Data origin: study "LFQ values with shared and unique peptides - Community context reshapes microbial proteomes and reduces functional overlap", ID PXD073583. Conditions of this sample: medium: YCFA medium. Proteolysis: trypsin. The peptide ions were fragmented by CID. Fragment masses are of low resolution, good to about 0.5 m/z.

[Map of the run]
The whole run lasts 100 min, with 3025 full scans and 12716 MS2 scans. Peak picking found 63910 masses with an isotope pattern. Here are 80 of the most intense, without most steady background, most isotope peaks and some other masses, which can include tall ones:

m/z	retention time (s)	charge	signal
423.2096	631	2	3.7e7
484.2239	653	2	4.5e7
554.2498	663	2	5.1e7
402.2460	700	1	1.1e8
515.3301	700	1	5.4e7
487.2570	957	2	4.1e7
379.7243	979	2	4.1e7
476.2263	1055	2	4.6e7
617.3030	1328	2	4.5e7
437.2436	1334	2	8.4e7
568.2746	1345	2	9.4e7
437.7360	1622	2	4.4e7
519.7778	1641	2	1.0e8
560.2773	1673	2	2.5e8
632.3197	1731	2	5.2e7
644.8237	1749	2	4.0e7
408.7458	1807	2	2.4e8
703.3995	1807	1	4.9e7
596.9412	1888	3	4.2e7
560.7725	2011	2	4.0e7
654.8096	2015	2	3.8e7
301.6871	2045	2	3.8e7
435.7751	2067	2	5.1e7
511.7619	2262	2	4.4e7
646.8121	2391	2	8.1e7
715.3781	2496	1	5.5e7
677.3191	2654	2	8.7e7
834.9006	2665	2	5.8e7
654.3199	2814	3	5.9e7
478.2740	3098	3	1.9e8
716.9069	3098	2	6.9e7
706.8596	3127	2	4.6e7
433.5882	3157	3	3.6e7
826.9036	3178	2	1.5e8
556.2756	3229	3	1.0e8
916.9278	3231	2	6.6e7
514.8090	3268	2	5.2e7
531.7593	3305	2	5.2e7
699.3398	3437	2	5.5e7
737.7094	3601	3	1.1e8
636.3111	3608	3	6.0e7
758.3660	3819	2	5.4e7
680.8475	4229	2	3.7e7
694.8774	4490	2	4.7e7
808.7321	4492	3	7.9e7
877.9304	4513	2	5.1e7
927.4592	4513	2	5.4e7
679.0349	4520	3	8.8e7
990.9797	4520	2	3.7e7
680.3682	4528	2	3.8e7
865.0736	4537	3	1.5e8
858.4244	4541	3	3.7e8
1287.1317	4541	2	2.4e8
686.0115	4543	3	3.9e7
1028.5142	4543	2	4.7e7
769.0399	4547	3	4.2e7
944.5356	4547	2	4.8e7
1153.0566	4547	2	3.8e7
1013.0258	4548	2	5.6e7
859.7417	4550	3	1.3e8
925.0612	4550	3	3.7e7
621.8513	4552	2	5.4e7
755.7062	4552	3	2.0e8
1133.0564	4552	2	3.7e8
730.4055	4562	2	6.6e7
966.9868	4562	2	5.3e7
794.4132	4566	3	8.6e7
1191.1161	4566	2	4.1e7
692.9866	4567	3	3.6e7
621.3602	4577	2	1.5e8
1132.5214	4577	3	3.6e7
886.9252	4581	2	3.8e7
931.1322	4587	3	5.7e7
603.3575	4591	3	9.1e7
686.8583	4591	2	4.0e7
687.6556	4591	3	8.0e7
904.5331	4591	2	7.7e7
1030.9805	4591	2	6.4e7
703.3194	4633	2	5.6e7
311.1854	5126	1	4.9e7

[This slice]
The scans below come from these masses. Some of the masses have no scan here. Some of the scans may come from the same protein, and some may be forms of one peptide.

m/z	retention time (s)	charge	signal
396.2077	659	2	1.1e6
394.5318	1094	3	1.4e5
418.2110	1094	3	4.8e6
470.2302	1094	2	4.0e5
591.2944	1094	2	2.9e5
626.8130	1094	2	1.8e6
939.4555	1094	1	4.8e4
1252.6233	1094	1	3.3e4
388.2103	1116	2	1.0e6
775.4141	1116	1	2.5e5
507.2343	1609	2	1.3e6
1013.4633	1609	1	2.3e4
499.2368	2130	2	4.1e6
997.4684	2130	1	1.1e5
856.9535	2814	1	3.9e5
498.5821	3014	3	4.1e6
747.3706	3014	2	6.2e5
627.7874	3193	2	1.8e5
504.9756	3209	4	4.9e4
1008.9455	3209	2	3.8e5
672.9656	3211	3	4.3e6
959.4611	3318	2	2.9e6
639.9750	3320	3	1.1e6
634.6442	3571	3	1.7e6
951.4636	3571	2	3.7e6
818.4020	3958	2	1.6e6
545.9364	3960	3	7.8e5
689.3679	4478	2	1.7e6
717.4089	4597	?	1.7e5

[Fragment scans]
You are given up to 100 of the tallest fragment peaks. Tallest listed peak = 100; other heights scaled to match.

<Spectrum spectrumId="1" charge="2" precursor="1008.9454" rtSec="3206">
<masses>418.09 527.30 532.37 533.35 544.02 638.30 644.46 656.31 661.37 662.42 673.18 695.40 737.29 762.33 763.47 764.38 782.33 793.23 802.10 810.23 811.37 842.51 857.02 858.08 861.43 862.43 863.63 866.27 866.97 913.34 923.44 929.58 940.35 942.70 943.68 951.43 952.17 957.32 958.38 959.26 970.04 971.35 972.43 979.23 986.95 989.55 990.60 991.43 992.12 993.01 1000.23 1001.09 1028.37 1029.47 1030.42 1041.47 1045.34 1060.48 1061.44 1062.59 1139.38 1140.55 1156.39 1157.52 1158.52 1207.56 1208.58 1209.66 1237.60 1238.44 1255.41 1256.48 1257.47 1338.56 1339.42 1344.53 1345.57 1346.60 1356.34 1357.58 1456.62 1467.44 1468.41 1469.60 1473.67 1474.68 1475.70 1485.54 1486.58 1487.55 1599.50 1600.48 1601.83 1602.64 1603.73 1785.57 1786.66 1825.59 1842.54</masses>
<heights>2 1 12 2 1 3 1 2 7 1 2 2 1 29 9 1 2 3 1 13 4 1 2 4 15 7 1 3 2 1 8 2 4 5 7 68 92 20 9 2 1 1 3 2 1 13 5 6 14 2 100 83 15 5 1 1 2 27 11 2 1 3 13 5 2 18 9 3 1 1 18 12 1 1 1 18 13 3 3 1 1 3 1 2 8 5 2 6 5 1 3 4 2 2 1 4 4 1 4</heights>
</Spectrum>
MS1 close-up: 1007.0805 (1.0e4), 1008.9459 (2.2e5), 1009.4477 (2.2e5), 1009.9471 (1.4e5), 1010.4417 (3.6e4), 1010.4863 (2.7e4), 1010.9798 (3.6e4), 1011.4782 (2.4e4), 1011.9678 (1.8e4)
Candidate sequences:
#1 DGNQEEHFAQVTENWGR: confident, 99%
Fragment annotation: 532.37 is y4, 661.37 is y5, 762.33 is y6, 861.43 is y7, 989.55 is y8, 1060.48 is y9, 1207.56 is y10, 1344.53 is y11, 1473.67 is y12, 951.43 is y16^2+, 810.23 is b7, 957.32 is b8, 1028.37 is b9, 1156.39 is b10, 1255.41 is b11, 1485.54 is b13, 1599.50 is b14, 1785.57 is b15, 972.43 is y8-NH3, 656.31 is b6-NH3, 793.23 is b7-NH3, 940.35 is b8-NH3, 1467.44 is b13-H2O, 782.33 is a7, 1000.23 is precursor-H2O^2+, 533.35 is y4 13C, 662.42 is y5 13C, 763.47 is y6 13C, 811.37 is b7 13C, 862.43 is y7 13C, 958.38 is b8 13C, 990.60 is y8 13C, 1029.47 is b9 13C, 1061.44 is y9 13C, 1157.52 is b10 13C, 1208.58 is y10 13C, 1256.48 is b11 13C, 1345.57 is y11 13C, 1468.41 is b13-H2O 13C, 1474.68 is y12 13C, 1486.58 is b13 13C, 1786.66 is b15 13C

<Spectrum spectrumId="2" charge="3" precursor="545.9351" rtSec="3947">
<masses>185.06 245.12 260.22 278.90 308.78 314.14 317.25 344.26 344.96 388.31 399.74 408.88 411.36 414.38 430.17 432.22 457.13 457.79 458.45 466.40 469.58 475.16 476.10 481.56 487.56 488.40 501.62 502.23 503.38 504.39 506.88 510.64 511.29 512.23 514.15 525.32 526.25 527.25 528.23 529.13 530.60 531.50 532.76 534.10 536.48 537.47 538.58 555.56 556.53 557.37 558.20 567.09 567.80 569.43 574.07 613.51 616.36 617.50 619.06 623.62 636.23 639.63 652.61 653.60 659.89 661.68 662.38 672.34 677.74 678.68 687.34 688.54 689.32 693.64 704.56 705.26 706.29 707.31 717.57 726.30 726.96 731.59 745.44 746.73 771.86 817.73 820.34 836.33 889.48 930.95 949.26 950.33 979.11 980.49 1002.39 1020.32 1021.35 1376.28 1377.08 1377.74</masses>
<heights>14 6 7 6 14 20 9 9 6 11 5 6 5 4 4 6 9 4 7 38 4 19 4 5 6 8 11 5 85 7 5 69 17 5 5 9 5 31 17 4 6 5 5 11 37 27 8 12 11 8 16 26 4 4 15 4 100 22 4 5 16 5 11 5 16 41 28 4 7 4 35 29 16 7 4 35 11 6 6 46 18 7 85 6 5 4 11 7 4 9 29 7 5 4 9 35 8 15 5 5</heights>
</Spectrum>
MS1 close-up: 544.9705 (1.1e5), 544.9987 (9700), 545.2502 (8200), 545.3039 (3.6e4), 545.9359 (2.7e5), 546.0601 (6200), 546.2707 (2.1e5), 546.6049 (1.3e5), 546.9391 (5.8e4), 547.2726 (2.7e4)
Candidate sequences:
#1 ALEPYMDEALDAGIK: confident, 99%
Fragment annotation: 260.22 is y2, 317.25 is y3, 388.31 is y4, 503.38 is y5, 616.36 is y6, 308.78 is y6^2+, 687.34 is y7, 344.26 is y7^2+, 408.88 is y8^2+, 466.40 is y9^2+, 661.68 is y12^2+, 726.30 is y13^2+, 185.06 is b2, 314.14 is b3, 705.26 is b6, 820.34 is b7, 949.26 is b8, 475.16 is b8^2+, 1020.32 is b9, 510.64 is b9^2+, 567.09 is b10^2+, 745.44 is b14^2+, 1002.39 is b9-H2O, 501.62 is b9-H2O^2+, 558.20 is b10-H2O^2+, 504.39 is y5 13C, 617.50 is y6 13C, 706.29 is b6 13C, 950.33 is b8 13C, 1021.35 is b9 13C

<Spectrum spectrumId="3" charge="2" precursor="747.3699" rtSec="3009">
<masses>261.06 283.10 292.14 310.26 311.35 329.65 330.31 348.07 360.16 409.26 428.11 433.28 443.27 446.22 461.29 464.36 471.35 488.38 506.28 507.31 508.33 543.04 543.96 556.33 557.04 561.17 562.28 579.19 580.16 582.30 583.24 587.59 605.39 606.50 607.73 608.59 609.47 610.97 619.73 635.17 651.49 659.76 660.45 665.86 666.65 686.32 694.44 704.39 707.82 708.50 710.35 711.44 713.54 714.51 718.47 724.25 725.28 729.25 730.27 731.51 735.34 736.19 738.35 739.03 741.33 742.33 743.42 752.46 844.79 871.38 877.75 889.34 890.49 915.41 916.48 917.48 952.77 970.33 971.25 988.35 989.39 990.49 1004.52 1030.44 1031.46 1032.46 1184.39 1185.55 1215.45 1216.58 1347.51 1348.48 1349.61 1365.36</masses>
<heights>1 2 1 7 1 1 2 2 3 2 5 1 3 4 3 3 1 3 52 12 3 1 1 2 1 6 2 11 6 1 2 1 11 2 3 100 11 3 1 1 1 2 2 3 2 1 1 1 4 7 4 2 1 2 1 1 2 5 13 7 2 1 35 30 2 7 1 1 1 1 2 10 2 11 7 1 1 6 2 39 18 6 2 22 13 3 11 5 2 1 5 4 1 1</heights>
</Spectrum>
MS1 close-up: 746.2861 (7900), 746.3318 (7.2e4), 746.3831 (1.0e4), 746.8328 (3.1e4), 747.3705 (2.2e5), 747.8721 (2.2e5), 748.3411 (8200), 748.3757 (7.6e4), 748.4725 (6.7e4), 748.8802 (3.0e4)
Candidate sequences:
#1 YDGKDYFVPVYK: confident, 99%
Fragment annotation: 310.26 is y2, 506.28 is y4, 605.39 is y5, 915.41 is y7, 1030.44 is y8, 608.59 is y10^2+, 464.36 is b4, 579.19 is b5, 742.33 is b6, 889.34 is b7, 988.35 is b8, 1184.39 is b10, 1347.51 is b11, 488.38 is y4-H2O, 735.34 is y6-NH3, 446.22 is b4-H2O, 561.17 is b5-H2O, 725.28 is b6-NH3, 970.33 is b8-H2O, 738.35 is precursor-H2O^2+, 507.31 is y4 13C, 606.50 is y5 13C, 736.19 is y6-NH3 13C, 743.42 is b6 13C, 890.49 is b7 13C, 916.48 is y7 13C, 989.39 is b8 13C, 1031.46 is y8 13C, 1185.55 is b10 13C, 1348.48 is b11 13C

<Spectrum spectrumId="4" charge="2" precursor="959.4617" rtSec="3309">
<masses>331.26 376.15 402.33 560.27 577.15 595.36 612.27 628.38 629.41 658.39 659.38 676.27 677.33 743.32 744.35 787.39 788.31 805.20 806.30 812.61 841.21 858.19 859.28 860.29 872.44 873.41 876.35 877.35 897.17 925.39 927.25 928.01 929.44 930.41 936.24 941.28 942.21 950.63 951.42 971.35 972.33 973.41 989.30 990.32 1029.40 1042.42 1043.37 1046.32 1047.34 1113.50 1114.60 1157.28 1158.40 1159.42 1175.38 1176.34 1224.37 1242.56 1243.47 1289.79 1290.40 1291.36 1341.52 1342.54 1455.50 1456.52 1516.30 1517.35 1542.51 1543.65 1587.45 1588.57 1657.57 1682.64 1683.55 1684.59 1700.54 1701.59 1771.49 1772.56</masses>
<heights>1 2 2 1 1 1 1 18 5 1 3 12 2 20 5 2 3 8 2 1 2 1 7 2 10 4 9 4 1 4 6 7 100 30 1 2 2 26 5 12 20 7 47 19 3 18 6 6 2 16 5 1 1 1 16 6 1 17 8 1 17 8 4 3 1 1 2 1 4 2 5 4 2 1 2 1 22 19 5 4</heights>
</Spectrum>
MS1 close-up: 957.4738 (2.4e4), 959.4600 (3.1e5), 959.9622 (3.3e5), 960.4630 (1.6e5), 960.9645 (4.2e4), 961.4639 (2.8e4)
Candidate sequences:
#1 M[Oxidation]LDSNVEAIGEDPEAIAK: confident, 99%
Fragment annotation: 628.38 is y6, 743.32 is y7, 872.44 is y8, 929.44 is y9, 1042.42 is y10, 1113.50 is y11, 1242.56 is y12, 1341.52 is y13, 1542.51 is y15, 676.27 is b6, 805.20 is b7, 876.35 is b8, 989.30 is b9, 1046.32 is b10, 1175.38 is b11, 1290.40 is b12, 1587.45 is b15, 1700.54 is b16, 659.38 is b6-NH3, 787.39 is b7-H2O, 788.31 is b7-NH3, 859.28 is b8-NH3, 971.35 is b9-H2O, 972.33 is b9-NH3, 1029.40 is b10-NH3, 1683.55 is b16-NH3, 950.63 is precursor-H2O^2+, 629.41 is y6 13C, 677.33 is b6 13C, 744.35 is y7 13C, 806.30 is b7 13C, 860.29 is b8-NH3 13C, 873.41 is y8 13C, 877.35 is b8 13C, 930.41 is y9 13C, 973.41 is b9-NH3 13C, 990.32 is b9 13C, 1043.37 is y10 13C, 1047.34 is b10 13C, 1114.60 is y11 13C, 1176.34 is b11 13C, 1243.47 is y12 13C, 1291.36 is b12 13C, 1342.54 is y13 13C, 1543.65 is y15 13C, 1588.57 is b15 13C, 1684.59 is b16-NH3 13C, 1701.59 is b16 13C

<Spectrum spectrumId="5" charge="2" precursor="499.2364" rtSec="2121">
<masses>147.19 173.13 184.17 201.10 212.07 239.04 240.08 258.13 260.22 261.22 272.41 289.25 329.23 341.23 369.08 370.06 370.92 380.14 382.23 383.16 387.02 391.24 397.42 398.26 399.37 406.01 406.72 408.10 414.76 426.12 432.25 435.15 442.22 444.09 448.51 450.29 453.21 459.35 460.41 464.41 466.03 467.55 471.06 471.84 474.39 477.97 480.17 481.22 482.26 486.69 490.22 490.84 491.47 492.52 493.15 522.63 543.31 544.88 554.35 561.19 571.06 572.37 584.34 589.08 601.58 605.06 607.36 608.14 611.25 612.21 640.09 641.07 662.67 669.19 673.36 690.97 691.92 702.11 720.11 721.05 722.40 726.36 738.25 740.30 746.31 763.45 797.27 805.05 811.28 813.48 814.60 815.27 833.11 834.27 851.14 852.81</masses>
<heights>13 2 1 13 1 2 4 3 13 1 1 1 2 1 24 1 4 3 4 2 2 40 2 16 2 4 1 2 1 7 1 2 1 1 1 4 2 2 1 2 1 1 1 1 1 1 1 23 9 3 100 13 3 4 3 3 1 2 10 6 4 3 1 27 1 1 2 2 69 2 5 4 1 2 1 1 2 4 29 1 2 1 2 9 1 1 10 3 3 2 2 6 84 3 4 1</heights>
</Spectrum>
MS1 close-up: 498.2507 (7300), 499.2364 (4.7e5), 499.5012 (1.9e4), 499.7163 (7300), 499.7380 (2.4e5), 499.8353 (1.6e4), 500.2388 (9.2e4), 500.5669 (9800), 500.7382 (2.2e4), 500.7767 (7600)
Candidate sequences:
#1 EGAEGYMIK: confident, 99%
Fragment annotation: 147.19 is y1, 260.22 is y2, 391.24 is y3, 554.35 is y4, 611.25 is y5, 740.30 is y6, 370.92 is y6^2+, 811.28 is y7, 258.13 is b3, 240.08 is b3-H2O, 369.08 is b4-H2O, 426.12 is b5-H2O, 589.08 is b6-H2O, 720.11 is b7-H2O, 490.22 is precursor-H2O^2+, 370.06 is b4-H2O 13C, 612.21 is y5 13C, 721.05 is b7-H2O 13C

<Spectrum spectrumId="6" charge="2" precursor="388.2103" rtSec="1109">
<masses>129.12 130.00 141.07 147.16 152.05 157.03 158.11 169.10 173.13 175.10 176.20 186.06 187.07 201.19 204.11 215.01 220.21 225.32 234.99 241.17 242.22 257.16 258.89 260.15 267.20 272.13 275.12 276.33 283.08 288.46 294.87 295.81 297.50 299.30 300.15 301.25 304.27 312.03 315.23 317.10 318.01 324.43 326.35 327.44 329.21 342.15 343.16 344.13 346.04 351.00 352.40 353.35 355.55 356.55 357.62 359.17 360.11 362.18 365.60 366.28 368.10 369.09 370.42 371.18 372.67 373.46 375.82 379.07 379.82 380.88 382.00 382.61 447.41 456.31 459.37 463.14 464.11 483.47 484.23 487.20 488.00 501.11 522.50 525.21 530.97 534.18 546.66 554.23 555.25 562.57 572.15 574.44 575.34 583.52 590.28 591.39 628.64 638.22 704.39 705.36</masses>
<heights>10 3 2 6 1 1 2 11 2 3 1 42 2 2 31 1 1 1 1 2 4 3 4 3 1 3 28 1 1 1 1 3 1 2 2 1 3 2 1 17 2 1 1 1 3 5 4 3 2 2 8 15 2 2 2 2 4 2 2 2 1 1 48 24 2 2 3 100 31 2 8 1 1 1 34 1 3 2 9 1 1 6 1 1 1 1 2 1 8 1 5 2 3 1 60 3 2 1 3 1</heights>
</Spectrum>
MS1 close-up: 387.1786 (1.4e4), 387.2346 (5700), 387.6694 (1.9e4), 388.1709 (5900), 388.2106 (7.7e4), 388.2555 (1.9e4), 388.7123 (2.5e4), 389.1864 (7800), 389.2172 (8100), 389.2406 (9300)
Candidate sequences:
#1 ANMALAGK: probable, 95%
Fragment annotation: 147.16 is y1, 204.11 is y2, 275.12 is y3, 459.37 is y5, 590.28 is y6, 704.39 is y7, 186.06 is b2, 317.10 is b3, 129.12 is y1-H2O, 257.16 is y3-H2O, 169.10 is b2-NH3, 300.15 is b3-NH3, 484.23 is b5-NH3, 555.25 is b6-NH3, 360.11 is a4, 379.07 is precursor-H2O^2+, 591.39 is y6 13C, 705.36 is y7 13C

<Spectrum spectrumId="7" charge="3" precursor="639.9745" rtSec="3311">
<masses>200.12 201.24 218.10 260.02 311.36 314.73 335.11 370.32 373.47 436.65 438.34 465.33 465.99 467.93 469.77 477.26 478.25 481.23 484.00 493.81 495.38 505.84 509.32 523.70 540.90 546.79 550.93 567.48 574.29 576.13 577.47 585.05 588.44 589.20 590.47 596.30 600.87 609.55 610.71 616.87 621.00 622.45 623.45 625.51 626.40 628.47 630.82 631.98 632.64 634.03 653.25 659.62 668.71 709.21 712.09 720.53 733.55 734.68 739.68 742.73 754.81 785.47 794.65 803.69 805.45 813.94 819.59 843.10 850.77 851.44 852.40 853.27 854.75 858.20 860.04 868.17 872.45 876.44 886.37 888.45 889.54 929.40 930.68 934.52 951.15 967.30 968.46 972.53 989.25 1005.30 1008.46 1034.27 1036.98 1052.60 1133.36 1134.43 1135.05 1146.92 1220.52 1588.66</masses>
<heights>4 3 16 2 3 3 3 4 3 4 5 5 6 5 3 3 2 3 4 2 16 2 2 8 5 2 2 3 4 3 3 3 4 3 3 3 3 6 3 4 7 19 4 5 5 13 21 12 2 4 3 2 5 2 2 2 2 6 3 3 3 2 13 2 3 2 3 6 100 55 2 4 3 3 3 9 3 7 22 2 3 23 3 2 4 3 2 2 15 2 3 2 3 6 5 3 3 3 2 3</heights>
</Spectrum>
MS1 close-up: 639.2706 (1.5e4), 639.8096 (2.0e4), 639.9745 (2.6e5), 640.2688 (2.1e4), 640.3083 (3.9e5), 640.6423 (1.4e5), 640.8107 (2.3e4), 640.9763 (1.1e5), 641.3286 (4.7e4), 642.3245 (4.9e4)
The same neutral mass as scan 4, at another charge and at about the same time. Shared peaks include that scan's b7, b8, b9, y6, y8 and y9.
Candidate sequences:
#1 M[Oxidation]LDSNVEAIGEDPEAIAK: confident, 99%
Fragment annotation: 218.10 is y2, 628.47 is y6, 872.45 is y8, 929.40 is y9, 465.33 is y9^2+, 805.45 is b7, 876.44 is b8, 989.25 is b9, 495.38 is b9^2+, 794.65 is b15^2+, 850.77 is b16^2+, 886.37 is b17^2+ or y17^2+

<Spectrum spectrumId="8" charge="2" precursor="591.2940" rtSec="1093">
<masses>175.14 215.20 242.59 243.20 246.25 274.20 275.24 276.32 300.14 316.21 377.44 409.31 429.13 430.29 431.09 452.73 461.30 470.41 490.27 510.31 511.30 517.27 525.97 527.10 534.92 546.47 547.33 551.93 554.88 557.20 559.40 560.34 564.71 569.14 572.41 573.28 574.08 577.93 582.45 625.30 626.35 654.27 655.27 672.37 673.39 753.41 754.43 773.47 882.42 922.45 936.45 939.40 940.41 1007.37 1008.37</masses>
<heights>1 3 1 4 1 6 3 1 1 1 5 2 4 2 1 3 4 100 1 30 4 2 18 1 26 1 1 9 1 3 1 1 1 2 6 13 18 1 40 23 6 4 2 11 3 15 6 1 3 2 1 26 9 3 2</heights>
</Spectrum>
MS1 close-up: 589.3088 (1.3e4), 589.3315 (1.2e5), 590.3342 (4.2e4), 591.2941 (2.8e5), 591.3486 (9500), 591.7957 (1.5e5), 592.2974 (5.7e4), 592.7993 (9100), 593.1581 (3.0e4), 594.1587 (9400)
Candidate sequences:
#1 IEGEKDTYAR: confident, 99%
Fragment annotation: 175.14 is y1, 409.31 is y3, 510.31 is y4, 625.30 is y5, 753.41 is y6, 377.44 is y6^2+, 882.42 is y7, 939.40 is y8, 470.41 is y8^2+, 534.92 is y9^2+, 243.20 is b2, 429.13 is b4, 557.20 is b5, 672.37 is b6, 936.45 is b8, 1007.37 is b9, 461.30 is y8-H2O^2+, 525.97 is y9-H2O^2+, 654.27 is b6-H2O, 215.20 is a2, 582.45 is precursor-H2O^2+, 511.30 is y4 13C, 626.35 is y5 13C, 673.39 is b6 13C, 754.43 is y6 13C, 940.41 is y8 13C, 1008.37 is b9 13C

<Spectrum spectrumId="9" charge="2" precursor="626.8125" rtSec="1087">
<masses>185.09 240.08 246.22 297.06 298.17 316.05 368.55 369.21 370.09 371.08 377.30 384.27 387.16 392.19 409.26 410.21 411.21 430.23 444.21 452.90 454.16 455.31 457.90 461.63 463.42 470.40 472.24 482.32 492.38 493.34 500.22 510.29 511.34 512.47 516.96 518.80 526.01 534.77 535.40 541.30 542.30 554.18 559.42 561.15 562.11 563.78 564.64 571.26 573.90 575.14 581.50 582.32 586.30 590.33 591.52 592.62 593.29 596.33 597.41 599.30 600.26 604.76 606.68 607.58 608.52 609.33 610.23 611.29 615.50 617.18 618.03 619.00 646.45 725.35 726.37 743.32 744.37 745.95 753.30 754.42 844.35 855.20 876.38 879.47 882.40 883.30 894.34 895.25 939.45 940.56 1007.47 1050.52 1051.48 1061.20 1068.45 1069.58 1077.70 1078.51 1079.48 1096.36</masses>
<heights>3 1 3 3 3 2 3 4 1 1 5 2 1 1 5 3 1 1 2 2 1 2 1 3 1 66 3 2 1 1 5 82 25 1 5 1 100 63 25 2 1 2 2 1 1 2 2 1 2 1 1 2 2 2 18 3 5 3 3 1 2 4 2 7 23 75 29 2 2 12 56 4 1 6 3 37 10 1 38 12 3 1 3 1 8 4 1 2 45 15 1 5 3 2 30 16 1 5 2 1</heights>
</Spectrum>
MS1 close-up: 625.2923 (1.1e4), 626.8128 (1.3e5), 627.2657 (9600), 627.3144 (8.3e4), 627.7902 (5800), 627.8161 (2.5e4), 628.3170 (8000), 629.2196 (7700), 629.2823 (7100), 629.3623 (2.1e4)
Relative to scan 8, the neutral mass is about 71.04 Da heavier. The two peak together, so the shorter may have broken off the longer in the ion source. Recurring here: scan 8's y3, y4, y6, y6^2+, y7, y8, y8^2+ and y9^2+. Moved by the same mass: that scan's b4 to 500.22 (b5 here), b6 to 743.32 (b7 here), b9 to 1078.51 (b10 here), y1 to 246.22 (y2 here).
Candidate sequences:
#1 AIEGEKDTYAR: confident, 99%
Fragment annotation: 246.22 is y2, 409.26 is y3, 510.29 is y4, 753.30 is y6, 377.30 is y6^2+, 882.40 is y7, 939.45 is y8, 470.40 is y8^2+, 1068.45 is y9, 534.77 is y9^2+, 591.52 is y10^2+, 185.09 is b2, 500.22 is b5, 743.32 is b7, 844.35 is b8, 1078.51 is b10, 725.35 is b7-H2O, 472.24 is a5, 618.03 is precursor-H2O^2+, 511.34 is y4 13C, 744.37 is b7 13C, 754.42 is y6 13C, 883.30 is y7 13C, 940.56 is y8 13C, 1069.58 is y9 13C, 1079.48 is b10 13C

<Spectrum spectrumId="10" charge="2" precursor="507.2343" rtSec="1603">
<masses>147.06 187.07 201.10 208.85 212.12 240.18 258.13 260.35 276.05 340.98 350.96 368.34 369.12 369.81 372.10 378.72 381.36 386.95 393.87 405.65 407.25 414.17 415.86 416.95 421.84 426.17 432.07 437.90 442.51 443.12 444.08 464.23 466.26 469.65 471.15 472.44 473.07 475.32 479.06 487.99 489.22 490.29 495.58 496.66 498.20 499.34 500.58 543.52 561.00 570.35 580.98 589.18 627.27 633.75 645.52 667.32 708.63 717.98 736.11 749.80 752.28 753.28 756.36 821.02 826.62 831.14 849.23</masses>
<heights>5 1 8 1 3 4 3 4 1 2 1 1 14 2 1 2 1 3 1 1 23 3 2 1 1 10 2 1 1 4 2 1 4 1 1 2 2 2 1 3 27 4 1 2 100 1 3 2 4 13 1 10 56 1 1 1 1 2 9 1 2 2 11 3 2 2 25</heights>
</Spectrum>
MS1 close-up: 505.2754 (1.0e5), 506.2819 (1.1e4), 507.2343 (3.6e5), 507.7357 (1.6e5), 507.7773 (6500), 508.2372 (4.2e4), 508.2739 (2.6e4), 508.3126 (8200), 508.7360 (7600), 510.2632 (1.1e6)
Relative to scan 5, this peptide measures about 16.00 Da heavier. Recurring here: scan 5's b3, y1 and y2. Shifted by that mass: that scan's y3 to 407.25, y4 to 570.35, y5 to 627.27, y6 to 756.36.
Candidate sequences:
#1 EGAEGYM[Oxidation]IK: confident, 99%
Fragment annotation: 147.06 is y1, 260.35 is y2, 407.25 is y3, 570.35 is y4, 627.27 is y5, 756.36 is y6, 414.17 is y7^2+, 258.13 is b3, 240.18 is b3-H2O, 369.12 is b4-H2O, 426.17 is b5-H2O, 589.18 is b6-H2O, 849.23 is b8-H2O, 498.20 is precursor-H2O^2+

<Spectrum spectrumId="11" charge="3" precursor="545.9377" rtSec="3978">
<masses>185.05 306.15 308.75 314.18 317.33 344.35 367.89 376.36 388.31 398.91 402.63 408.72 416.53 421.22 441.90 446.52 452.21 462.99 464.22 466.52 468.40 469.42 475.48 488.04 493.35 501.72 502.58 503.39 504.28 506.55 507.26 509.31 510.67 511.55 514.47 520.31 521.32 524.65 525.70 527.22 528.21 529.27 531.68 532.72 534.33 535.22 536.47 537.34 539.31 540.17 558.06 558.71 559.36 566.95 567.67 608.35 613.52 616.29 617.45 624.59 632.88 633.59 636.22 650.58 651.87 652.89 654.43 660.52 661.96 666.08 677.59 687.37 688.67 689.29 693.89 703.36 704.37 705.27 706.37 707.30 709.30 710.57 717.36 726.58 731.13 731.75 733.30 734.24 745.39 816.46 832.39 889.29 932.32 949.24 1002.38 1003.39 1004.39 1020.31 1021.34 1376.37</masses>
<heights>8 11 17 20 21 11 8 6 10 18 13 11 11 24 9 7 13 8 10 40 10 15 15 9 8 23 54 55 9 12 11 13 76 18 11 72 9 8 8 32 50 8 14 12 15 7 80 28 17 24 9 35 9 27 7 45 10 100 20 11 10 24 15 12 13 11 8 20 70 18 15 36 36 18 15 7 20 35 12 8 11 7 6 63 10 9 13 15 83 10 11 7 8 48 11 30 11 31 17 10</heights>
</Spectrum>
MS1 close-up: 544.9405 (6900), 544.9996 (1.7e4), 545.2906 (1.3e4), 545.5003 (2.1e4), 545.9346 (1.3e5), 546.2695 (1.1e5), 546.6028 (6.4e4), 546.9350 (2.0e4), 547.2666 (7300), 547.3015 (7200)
The same precursor as scan 2. Shared peaks include scan 2's y6, y6^2+, y7, y7^2+, y8^2+, y9^2+, y12^2+ and y13^2+.
Candidate sequences:
#1 ALEPYMDEALDAGIK: confident, 99%
Fragment annotation: 388.31 is y4, 503.39 is y5, 616.29 is y6, 308.75 is y6^2+, 687.37 is y7, 344.35 is y7^2+, 816.46 is y8, 408.72 is y8^2+, 466.52 is y9^2+, 531.68 is y10^2+, 613.52 is y11^2+, 661.96 is y12^2+, 726.58 is y13^2+, 185.05 is b2, 314.18 is b3, 705.27 is b6, 949.24 is b8, 475.48 is b8^2+, 1020.31 is b9, 510.67 is b9^2+, 567.67 is b10^2+, 660.52 is b12^2+, 688.67 is b13^2+, 745.39 is b14^2+, 717.36 is y13-H2O^2+, 1002.38 is b9-H2O, 501.72 is b9-H2O^2+, 540.17 is precursor-H2O^3+, 504.28 is y5 13C, 617.45 is y6 13C, 706.37 is b6 13C, 1021.34 is b9 13C

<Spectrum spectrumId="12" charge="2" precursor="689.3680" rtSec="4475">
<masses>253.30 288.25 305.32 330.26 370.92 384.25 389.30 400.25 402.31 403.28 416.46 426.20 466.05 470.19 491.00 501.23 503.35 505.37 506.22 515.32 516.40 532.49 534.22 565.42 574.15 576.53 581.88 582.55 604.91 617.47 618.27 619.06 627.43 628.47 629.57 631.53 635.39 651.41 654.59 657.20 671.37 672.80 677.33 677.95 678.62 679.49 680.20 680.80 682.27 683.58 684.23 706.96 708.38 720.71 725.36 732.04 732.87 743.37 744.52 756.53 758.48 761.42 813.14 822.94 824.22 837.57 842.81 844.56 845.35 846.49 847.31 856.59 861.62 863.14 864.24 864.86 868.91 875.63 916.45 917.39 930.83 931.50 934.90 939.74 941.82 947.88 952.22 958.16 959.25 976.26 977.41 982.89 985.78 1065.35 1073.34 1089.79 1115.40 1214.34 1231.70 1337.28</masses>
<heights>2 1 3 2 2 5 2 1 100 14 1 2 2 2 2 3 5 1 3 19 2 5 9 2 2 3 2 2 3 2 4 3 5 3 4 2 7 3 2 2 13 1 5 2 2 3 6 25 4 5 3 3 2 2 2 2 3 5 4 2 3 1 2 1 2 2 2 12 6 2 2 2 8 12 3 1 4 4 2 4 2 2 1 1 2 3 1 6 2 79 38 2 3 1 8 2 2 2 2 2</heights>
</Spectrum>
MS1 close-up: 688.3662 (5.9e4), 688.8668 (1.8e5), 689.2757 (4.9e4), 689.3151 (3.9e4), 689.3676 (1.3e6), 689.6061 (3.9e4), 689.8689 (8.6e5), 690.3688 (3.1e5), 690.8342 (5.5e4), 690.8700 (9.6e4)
Candidate sequences:
#1 AAYDLTDLLPGTK: confident, 99%
Fragment annotation: 305.32 is y3, 402.31 is y4, 515.32 is y5, 743.37 is y7, 844.56 is y8, 534.22 is b5, 635.39 is b6, 863.14 is b8, 976.26 is b9, 384.25 is y4-H2O, 725.36 is y7-H2O, 506.22 is a5, 864.24 is b8 13C, 977.41 is b9 13C

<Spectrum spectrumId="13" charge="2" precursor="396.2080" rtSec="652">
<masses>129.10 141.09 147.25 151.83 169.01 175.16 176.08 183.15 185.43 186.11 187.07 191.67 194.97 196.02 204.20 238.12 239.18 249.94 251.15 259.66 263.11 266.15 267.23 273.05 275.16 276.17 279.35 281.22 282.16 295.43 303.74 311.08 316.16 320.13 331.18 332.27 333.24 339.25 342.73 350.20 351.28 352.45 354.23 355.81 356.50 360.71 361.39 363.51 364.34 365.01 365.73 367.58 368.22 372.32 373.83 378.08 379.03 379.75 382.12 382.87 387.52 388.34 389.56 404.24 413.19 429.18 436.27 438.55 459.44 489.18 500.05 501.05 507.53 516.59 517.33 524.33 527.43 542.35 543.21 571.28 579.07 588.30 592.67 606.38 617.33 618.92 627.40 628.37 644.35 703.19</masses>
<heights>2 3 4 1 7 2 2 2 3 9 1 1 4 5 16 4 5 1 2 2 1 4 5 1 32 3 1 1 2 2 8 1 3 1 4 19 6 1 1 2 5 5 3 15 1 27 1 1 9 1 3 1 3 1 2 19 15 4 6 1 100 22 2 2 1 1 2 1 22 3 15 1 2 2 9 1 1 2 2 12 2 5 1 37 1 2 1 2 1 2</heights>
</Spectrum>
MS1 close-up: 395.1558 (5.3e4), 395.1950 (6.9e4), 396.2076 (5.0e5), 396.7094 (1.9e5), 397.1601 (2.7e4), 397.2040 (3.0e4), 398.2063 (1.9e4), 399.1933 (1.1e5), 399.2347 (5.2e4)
Against scan 6, this peptide measures about 16.00 Da heavier. Shared peaks include scan 6's b2, y1, y2, y3 and y5. Moved by the same mass: that scan's y6 to 606.38.
Candidate sequences:
#1 ANM[Oxidation]ALAGK: confident, 99%
Fragment annotation: 147.25 is y1, 204.20 is y2, 275.16 is y3, 388.34 is y4, 459.44 is y5, 606.38 is y6, 303.74 is y6^2+, 360.71 is y7^2+, 186.11 is b2, 404.24 is b4, 517.33 is b5, 588.30 is b6, 316.16 is b3-NH3, 571.28 is b6-NH3, 387.52 is precursor-H2O^2+

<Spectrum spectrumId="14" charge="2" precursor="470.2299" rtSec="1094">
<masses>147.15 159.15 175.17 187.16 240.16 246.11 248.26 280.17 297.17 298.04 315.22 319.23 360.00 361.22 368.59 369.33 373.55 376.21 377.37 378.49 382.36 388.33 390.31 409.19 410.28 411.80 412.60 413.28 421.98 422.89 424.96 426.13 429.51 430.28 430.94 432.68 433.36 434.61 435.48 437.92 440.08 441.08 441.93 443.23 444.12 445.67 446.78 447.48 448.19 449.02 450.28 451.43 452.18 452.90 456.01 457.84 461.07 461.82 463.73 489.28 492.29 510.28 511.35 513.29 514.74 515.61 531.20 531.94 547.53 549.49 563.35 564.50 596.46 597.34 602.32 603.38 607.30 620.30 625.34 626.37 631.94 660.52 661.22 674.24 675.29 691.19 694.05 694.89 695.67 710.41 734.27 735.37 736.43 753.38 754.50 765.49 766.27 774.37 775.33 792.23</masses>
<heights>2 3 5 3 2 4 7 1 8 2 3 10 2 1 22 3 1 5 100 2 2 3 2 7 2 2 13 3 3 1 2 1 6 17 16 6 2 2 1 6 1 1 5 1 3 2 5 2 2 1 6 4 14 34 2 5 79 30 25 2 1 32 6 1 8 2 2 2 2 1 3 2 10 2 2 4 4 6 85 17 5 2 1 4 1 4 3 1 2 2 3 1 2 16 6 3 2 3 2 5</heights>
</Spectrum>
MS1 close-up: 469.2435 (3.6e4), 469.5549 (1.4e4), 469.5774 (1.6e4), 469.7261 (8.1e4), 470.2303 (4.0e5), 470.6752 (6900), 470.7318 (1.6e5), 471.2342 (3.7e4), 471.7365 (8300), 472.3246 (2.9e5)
Relative to scan 8, this peptide measures about 242.13 Da lighter. The two peak together, so the shorter may have broken off the longer in the ion source. Recurring here: that scan's y1, y3, y4, y5, y6 and y6^2+. Shifted by that mass: scan 8's b4 to 187.16 (b2 here), b5 to 315.22 (b3 here), b6 to 430.28 (b4 here), b9 to 765.49 (b7 here).
Candidate sequences:
#1 GEKDTYAR: confident, 99%
Fragment annotation: 175.17 is y1, 246.11 is y2, 409.19 is y3, 510.28 is y4, 625.34 is y5, 753.38 is y6, 377.37 is y6^2+, 187.16 is b2, 315.22 is b3, 430.28 is b4, 765.49 is b7, 607.30 is y5-H2O, 297.17 is b3-H2O, 159.15 is a2, 461.07 is precursor-H2O^2+, 410.28 is y3 13C, 511.35 is y4 13C, 626.37 is y5 13C, 754.50 is y6 13C

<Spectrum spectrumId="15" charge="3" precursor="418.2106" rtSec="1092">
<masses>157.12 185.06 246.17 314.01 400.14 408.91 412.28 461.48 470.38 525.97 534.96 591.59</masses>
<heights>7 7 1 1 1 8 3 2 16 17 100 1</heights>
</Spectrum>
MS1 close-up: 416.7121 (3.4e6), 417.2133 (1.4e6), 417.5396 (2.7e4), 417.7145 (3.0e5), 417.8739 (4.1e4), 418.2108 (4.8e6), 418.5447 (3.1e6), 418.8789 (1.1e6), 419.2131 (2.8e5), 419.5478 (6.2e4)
Same neutral mass as scan 9, at another charge and at about the same time. Shared peaks include scan 9's b2, y3, y8^2+ and y9^2+.
Candidate sequences:
#1 AIEGEKDTYAR: confident, 99%
Fragment annotation: 408.91 is y3, 470.38 is y8^2+, 534.96 is y9^2+, 185.06 is b2, 525.97 is y9-H2O^2+ or y9-NH3^2+, 412.28 is precursor-H2O^3+

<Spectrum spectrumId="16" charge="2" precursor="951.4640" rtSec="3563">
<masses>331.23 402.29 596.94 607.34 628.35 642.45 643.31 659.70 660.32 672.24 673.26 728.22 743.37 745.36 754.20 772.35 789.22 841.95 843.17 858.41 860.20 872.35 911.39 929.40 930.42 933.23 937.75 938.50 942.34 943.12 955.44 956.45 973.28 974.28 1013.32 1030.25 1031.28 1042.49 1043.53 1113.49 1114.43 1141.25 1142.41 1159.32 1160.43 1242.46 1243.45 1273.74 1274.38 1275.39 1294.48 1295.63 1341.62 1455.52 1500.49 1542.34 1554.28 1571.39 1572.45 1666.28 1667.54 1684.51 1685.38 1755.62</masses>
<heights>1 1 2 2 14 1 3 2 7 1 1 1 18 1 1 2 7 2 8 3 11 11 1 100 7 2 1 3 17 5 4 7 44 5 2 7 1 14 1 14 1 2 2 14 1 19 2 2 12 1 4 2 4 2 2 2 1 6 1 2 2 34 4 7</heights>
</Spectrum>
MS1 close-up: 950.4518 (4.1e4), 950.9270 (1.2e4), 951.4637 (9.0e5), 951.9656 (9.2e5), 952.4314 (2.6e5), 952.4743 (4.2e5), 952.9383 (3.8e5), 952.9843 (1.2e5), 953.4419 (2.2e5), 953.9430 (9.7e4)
Relative to scan 7, this peptide measures about 15.99 Da lighter. Shared peaks include that scan's y6, y8 and y9. Moved by the same mass: that scan's b7 to 789.22, b8 to 860.20, b9 to 973.28.
Candidate sequences:
#1 MLDSNVEAIGEDPEAIAK: confident, 99%
Fragment annotation: 628.35 is y6, 743.37 is y7, 872.35 is y8, 929.40 is y9, 1042.49 is y10, 1113.49 is y11, 1242.46 is y12, 1341.62 is y13, 660.32 is b6, 789.22 is b7, 860.20 is b8, 973.28 is b9, 1030.25 is b10, 1159.32 is b11, 1274.38 is b12, 1500.49 is b14, 1571.39 is b15, 1684.51 is b16, 1755.62 is b17, 643.31 is b6-NH3, 843.17 is b8-NH3, 955.44 is b9-H2O, 956.45 is b9-NH3, 1142.41 is b11-NH3, 942.34 is precursor-H2O^2+, 930.42 is y9 13C, 974.28 is b9 13C, 1031.28 is b10 13C, 1043.53 is y10 13C, 1114.43 is y11 13C, 1160.43 is b11 13C, 1243.45 is y12 13C, 1275.39 is b12 13C, 1572.45 is b15 13C, 1685.38 is b16 13C

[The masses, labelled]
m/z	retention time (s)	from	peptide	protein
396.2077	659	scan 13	ANM[Oxidation]ALAGK	Putative aldouronate transport system substrate-binding protein (A0A1M6DBY3)
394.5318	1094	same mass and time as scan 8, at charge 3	IEGEKDTYAR	Putative aldouronate transport system substrate-binding protein (A0A1M6DBY3)
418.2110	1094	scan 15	AIEGEKDTYAR	Putative aldouronate transport system substrate-binding protein (A0A1M6DBY3)
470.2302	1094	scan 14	GEKDTYAR	Putative aldouronate transport system substrate-binding protein (A0A1M6DBY3)
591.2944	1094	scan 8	IEGEKDTYAR	Putative aldouronate transport system substrate-binding protein (A0A1M6DBY3)
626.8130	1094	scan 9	AIEGEKDTYAR	Putative aldouronate transport system substrate-binding protein (A0A1M6DBY3)
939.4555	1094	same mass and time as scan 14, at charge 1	GEKDTYAR	Putative aldouronate transport system substrate-binding protein (A0A1M6DBY3)
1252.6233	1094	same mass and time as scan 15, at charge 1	AIEGEKDTYAR	Putative aldouronate transport system substrate-binding protein (A0A1M6DBY3)
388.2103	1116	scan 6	ANMALAGK	Putative aldouronate transport system substrate-binding protein (A0A1M6DBY3)
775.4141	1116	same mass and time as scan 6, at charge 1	ANMALAGK	Putative aldouronate transport system substrate-binding protein (A0A1M6DBY3)
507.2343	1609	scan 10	EGAEGYM[Oxidation]IK	Putative aldouronate transport system substrate-binding protein (A0A1M6DBY3)
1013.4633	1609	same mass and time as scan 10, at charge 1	EGAEGYM[Oxidation]IK	Putative aldouronate transport system substrate-binding protein (A0A1M6DBY3)
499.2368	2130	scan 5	EGAEGYMIK	Putative aldouronate transport system substrate-binding protein (A0A1M6DBY3)
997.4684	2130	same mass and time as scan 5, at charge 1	EGAEGYMIK	Putative aldouronate transport system substrate-binding protein (A0A1M6DBY3)
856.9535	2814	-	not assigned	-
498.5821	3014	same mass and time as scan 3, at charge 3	YDGKDYFVPVYK	Putative aldouronate transport system substrate-binding protein (A0A1M6DBY3)
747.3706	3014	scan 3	YDGKDYFVPVYK	Putative aldouronate transport system substrate-binding protein (A0A1M6DBY3)
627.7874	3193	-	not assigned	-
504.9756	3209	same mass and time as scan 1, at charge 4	DGNQEEHFAQVTENWGR	Putative aldouronate transport system substrate-binding protein (A0A1M6DBY3)
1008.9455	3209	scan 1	DGNQEEHFAQVTENWGR	Putative aldouronate transport system substrate-binding protein (A0A1M6DBY3)
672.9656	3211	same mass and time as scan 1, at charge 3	DGNQEEHFAQVTENWGR	Putative aldouronate transport system substrate-binding protein (A0A1M6DBY3)
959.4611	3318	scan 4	M[Oxidation]LDSNVEAIGEDPEAIAK	Putative aldouronate transport system substrate-binding protein (A0A1M6DBY3)
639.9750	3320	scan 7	M[Oxidation]LDSNVEAIGEDPEAIAK	Putative aldouronate transport system substrate-binding protein (A0A1M6DBY3)
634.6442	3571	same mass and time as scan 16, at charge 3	MLDSNVEAIGEDPEAIAK	Putative aldouronate transport system substrate-binding protein (A0A1M6DBY3)
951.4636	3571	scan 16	MLDSNVEAIGEDPEAIAK	Putative aldouronate transport system substrate-binding protein (A0A1M6DBY3)
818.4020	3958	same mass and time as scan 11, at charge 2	ALEPYMDEALDAGIK	Putative aldouronate transport system substrate-binding protein (A0A1M6DBY3)
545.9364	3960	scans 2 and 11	ALEPYMDEALDAGIK	Putative aldouronate transport system substrate-binding protein (A0A1M6DBY3)
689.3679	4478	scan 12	AAYDLTDLLPGTK	Putative aldouronate transport system substrate-binding protein (A0A1M6DBY3)
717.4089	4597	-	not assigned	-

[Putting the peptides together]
- Scans 1, 2, 3, 4, 5, 6, 7, 8, 9, 10, 11, 12, 13, 14, 15 and 16: 10 peptides of Putative aldouronate transport system substrate-binding protein (SAMN02745229_03502, A0A1M6DBY3, Butyrivibrio fibrisolvens). These scans cover residues 110-117, 141-153, 168-217, 220-234 and 336-352 of its 528 residues.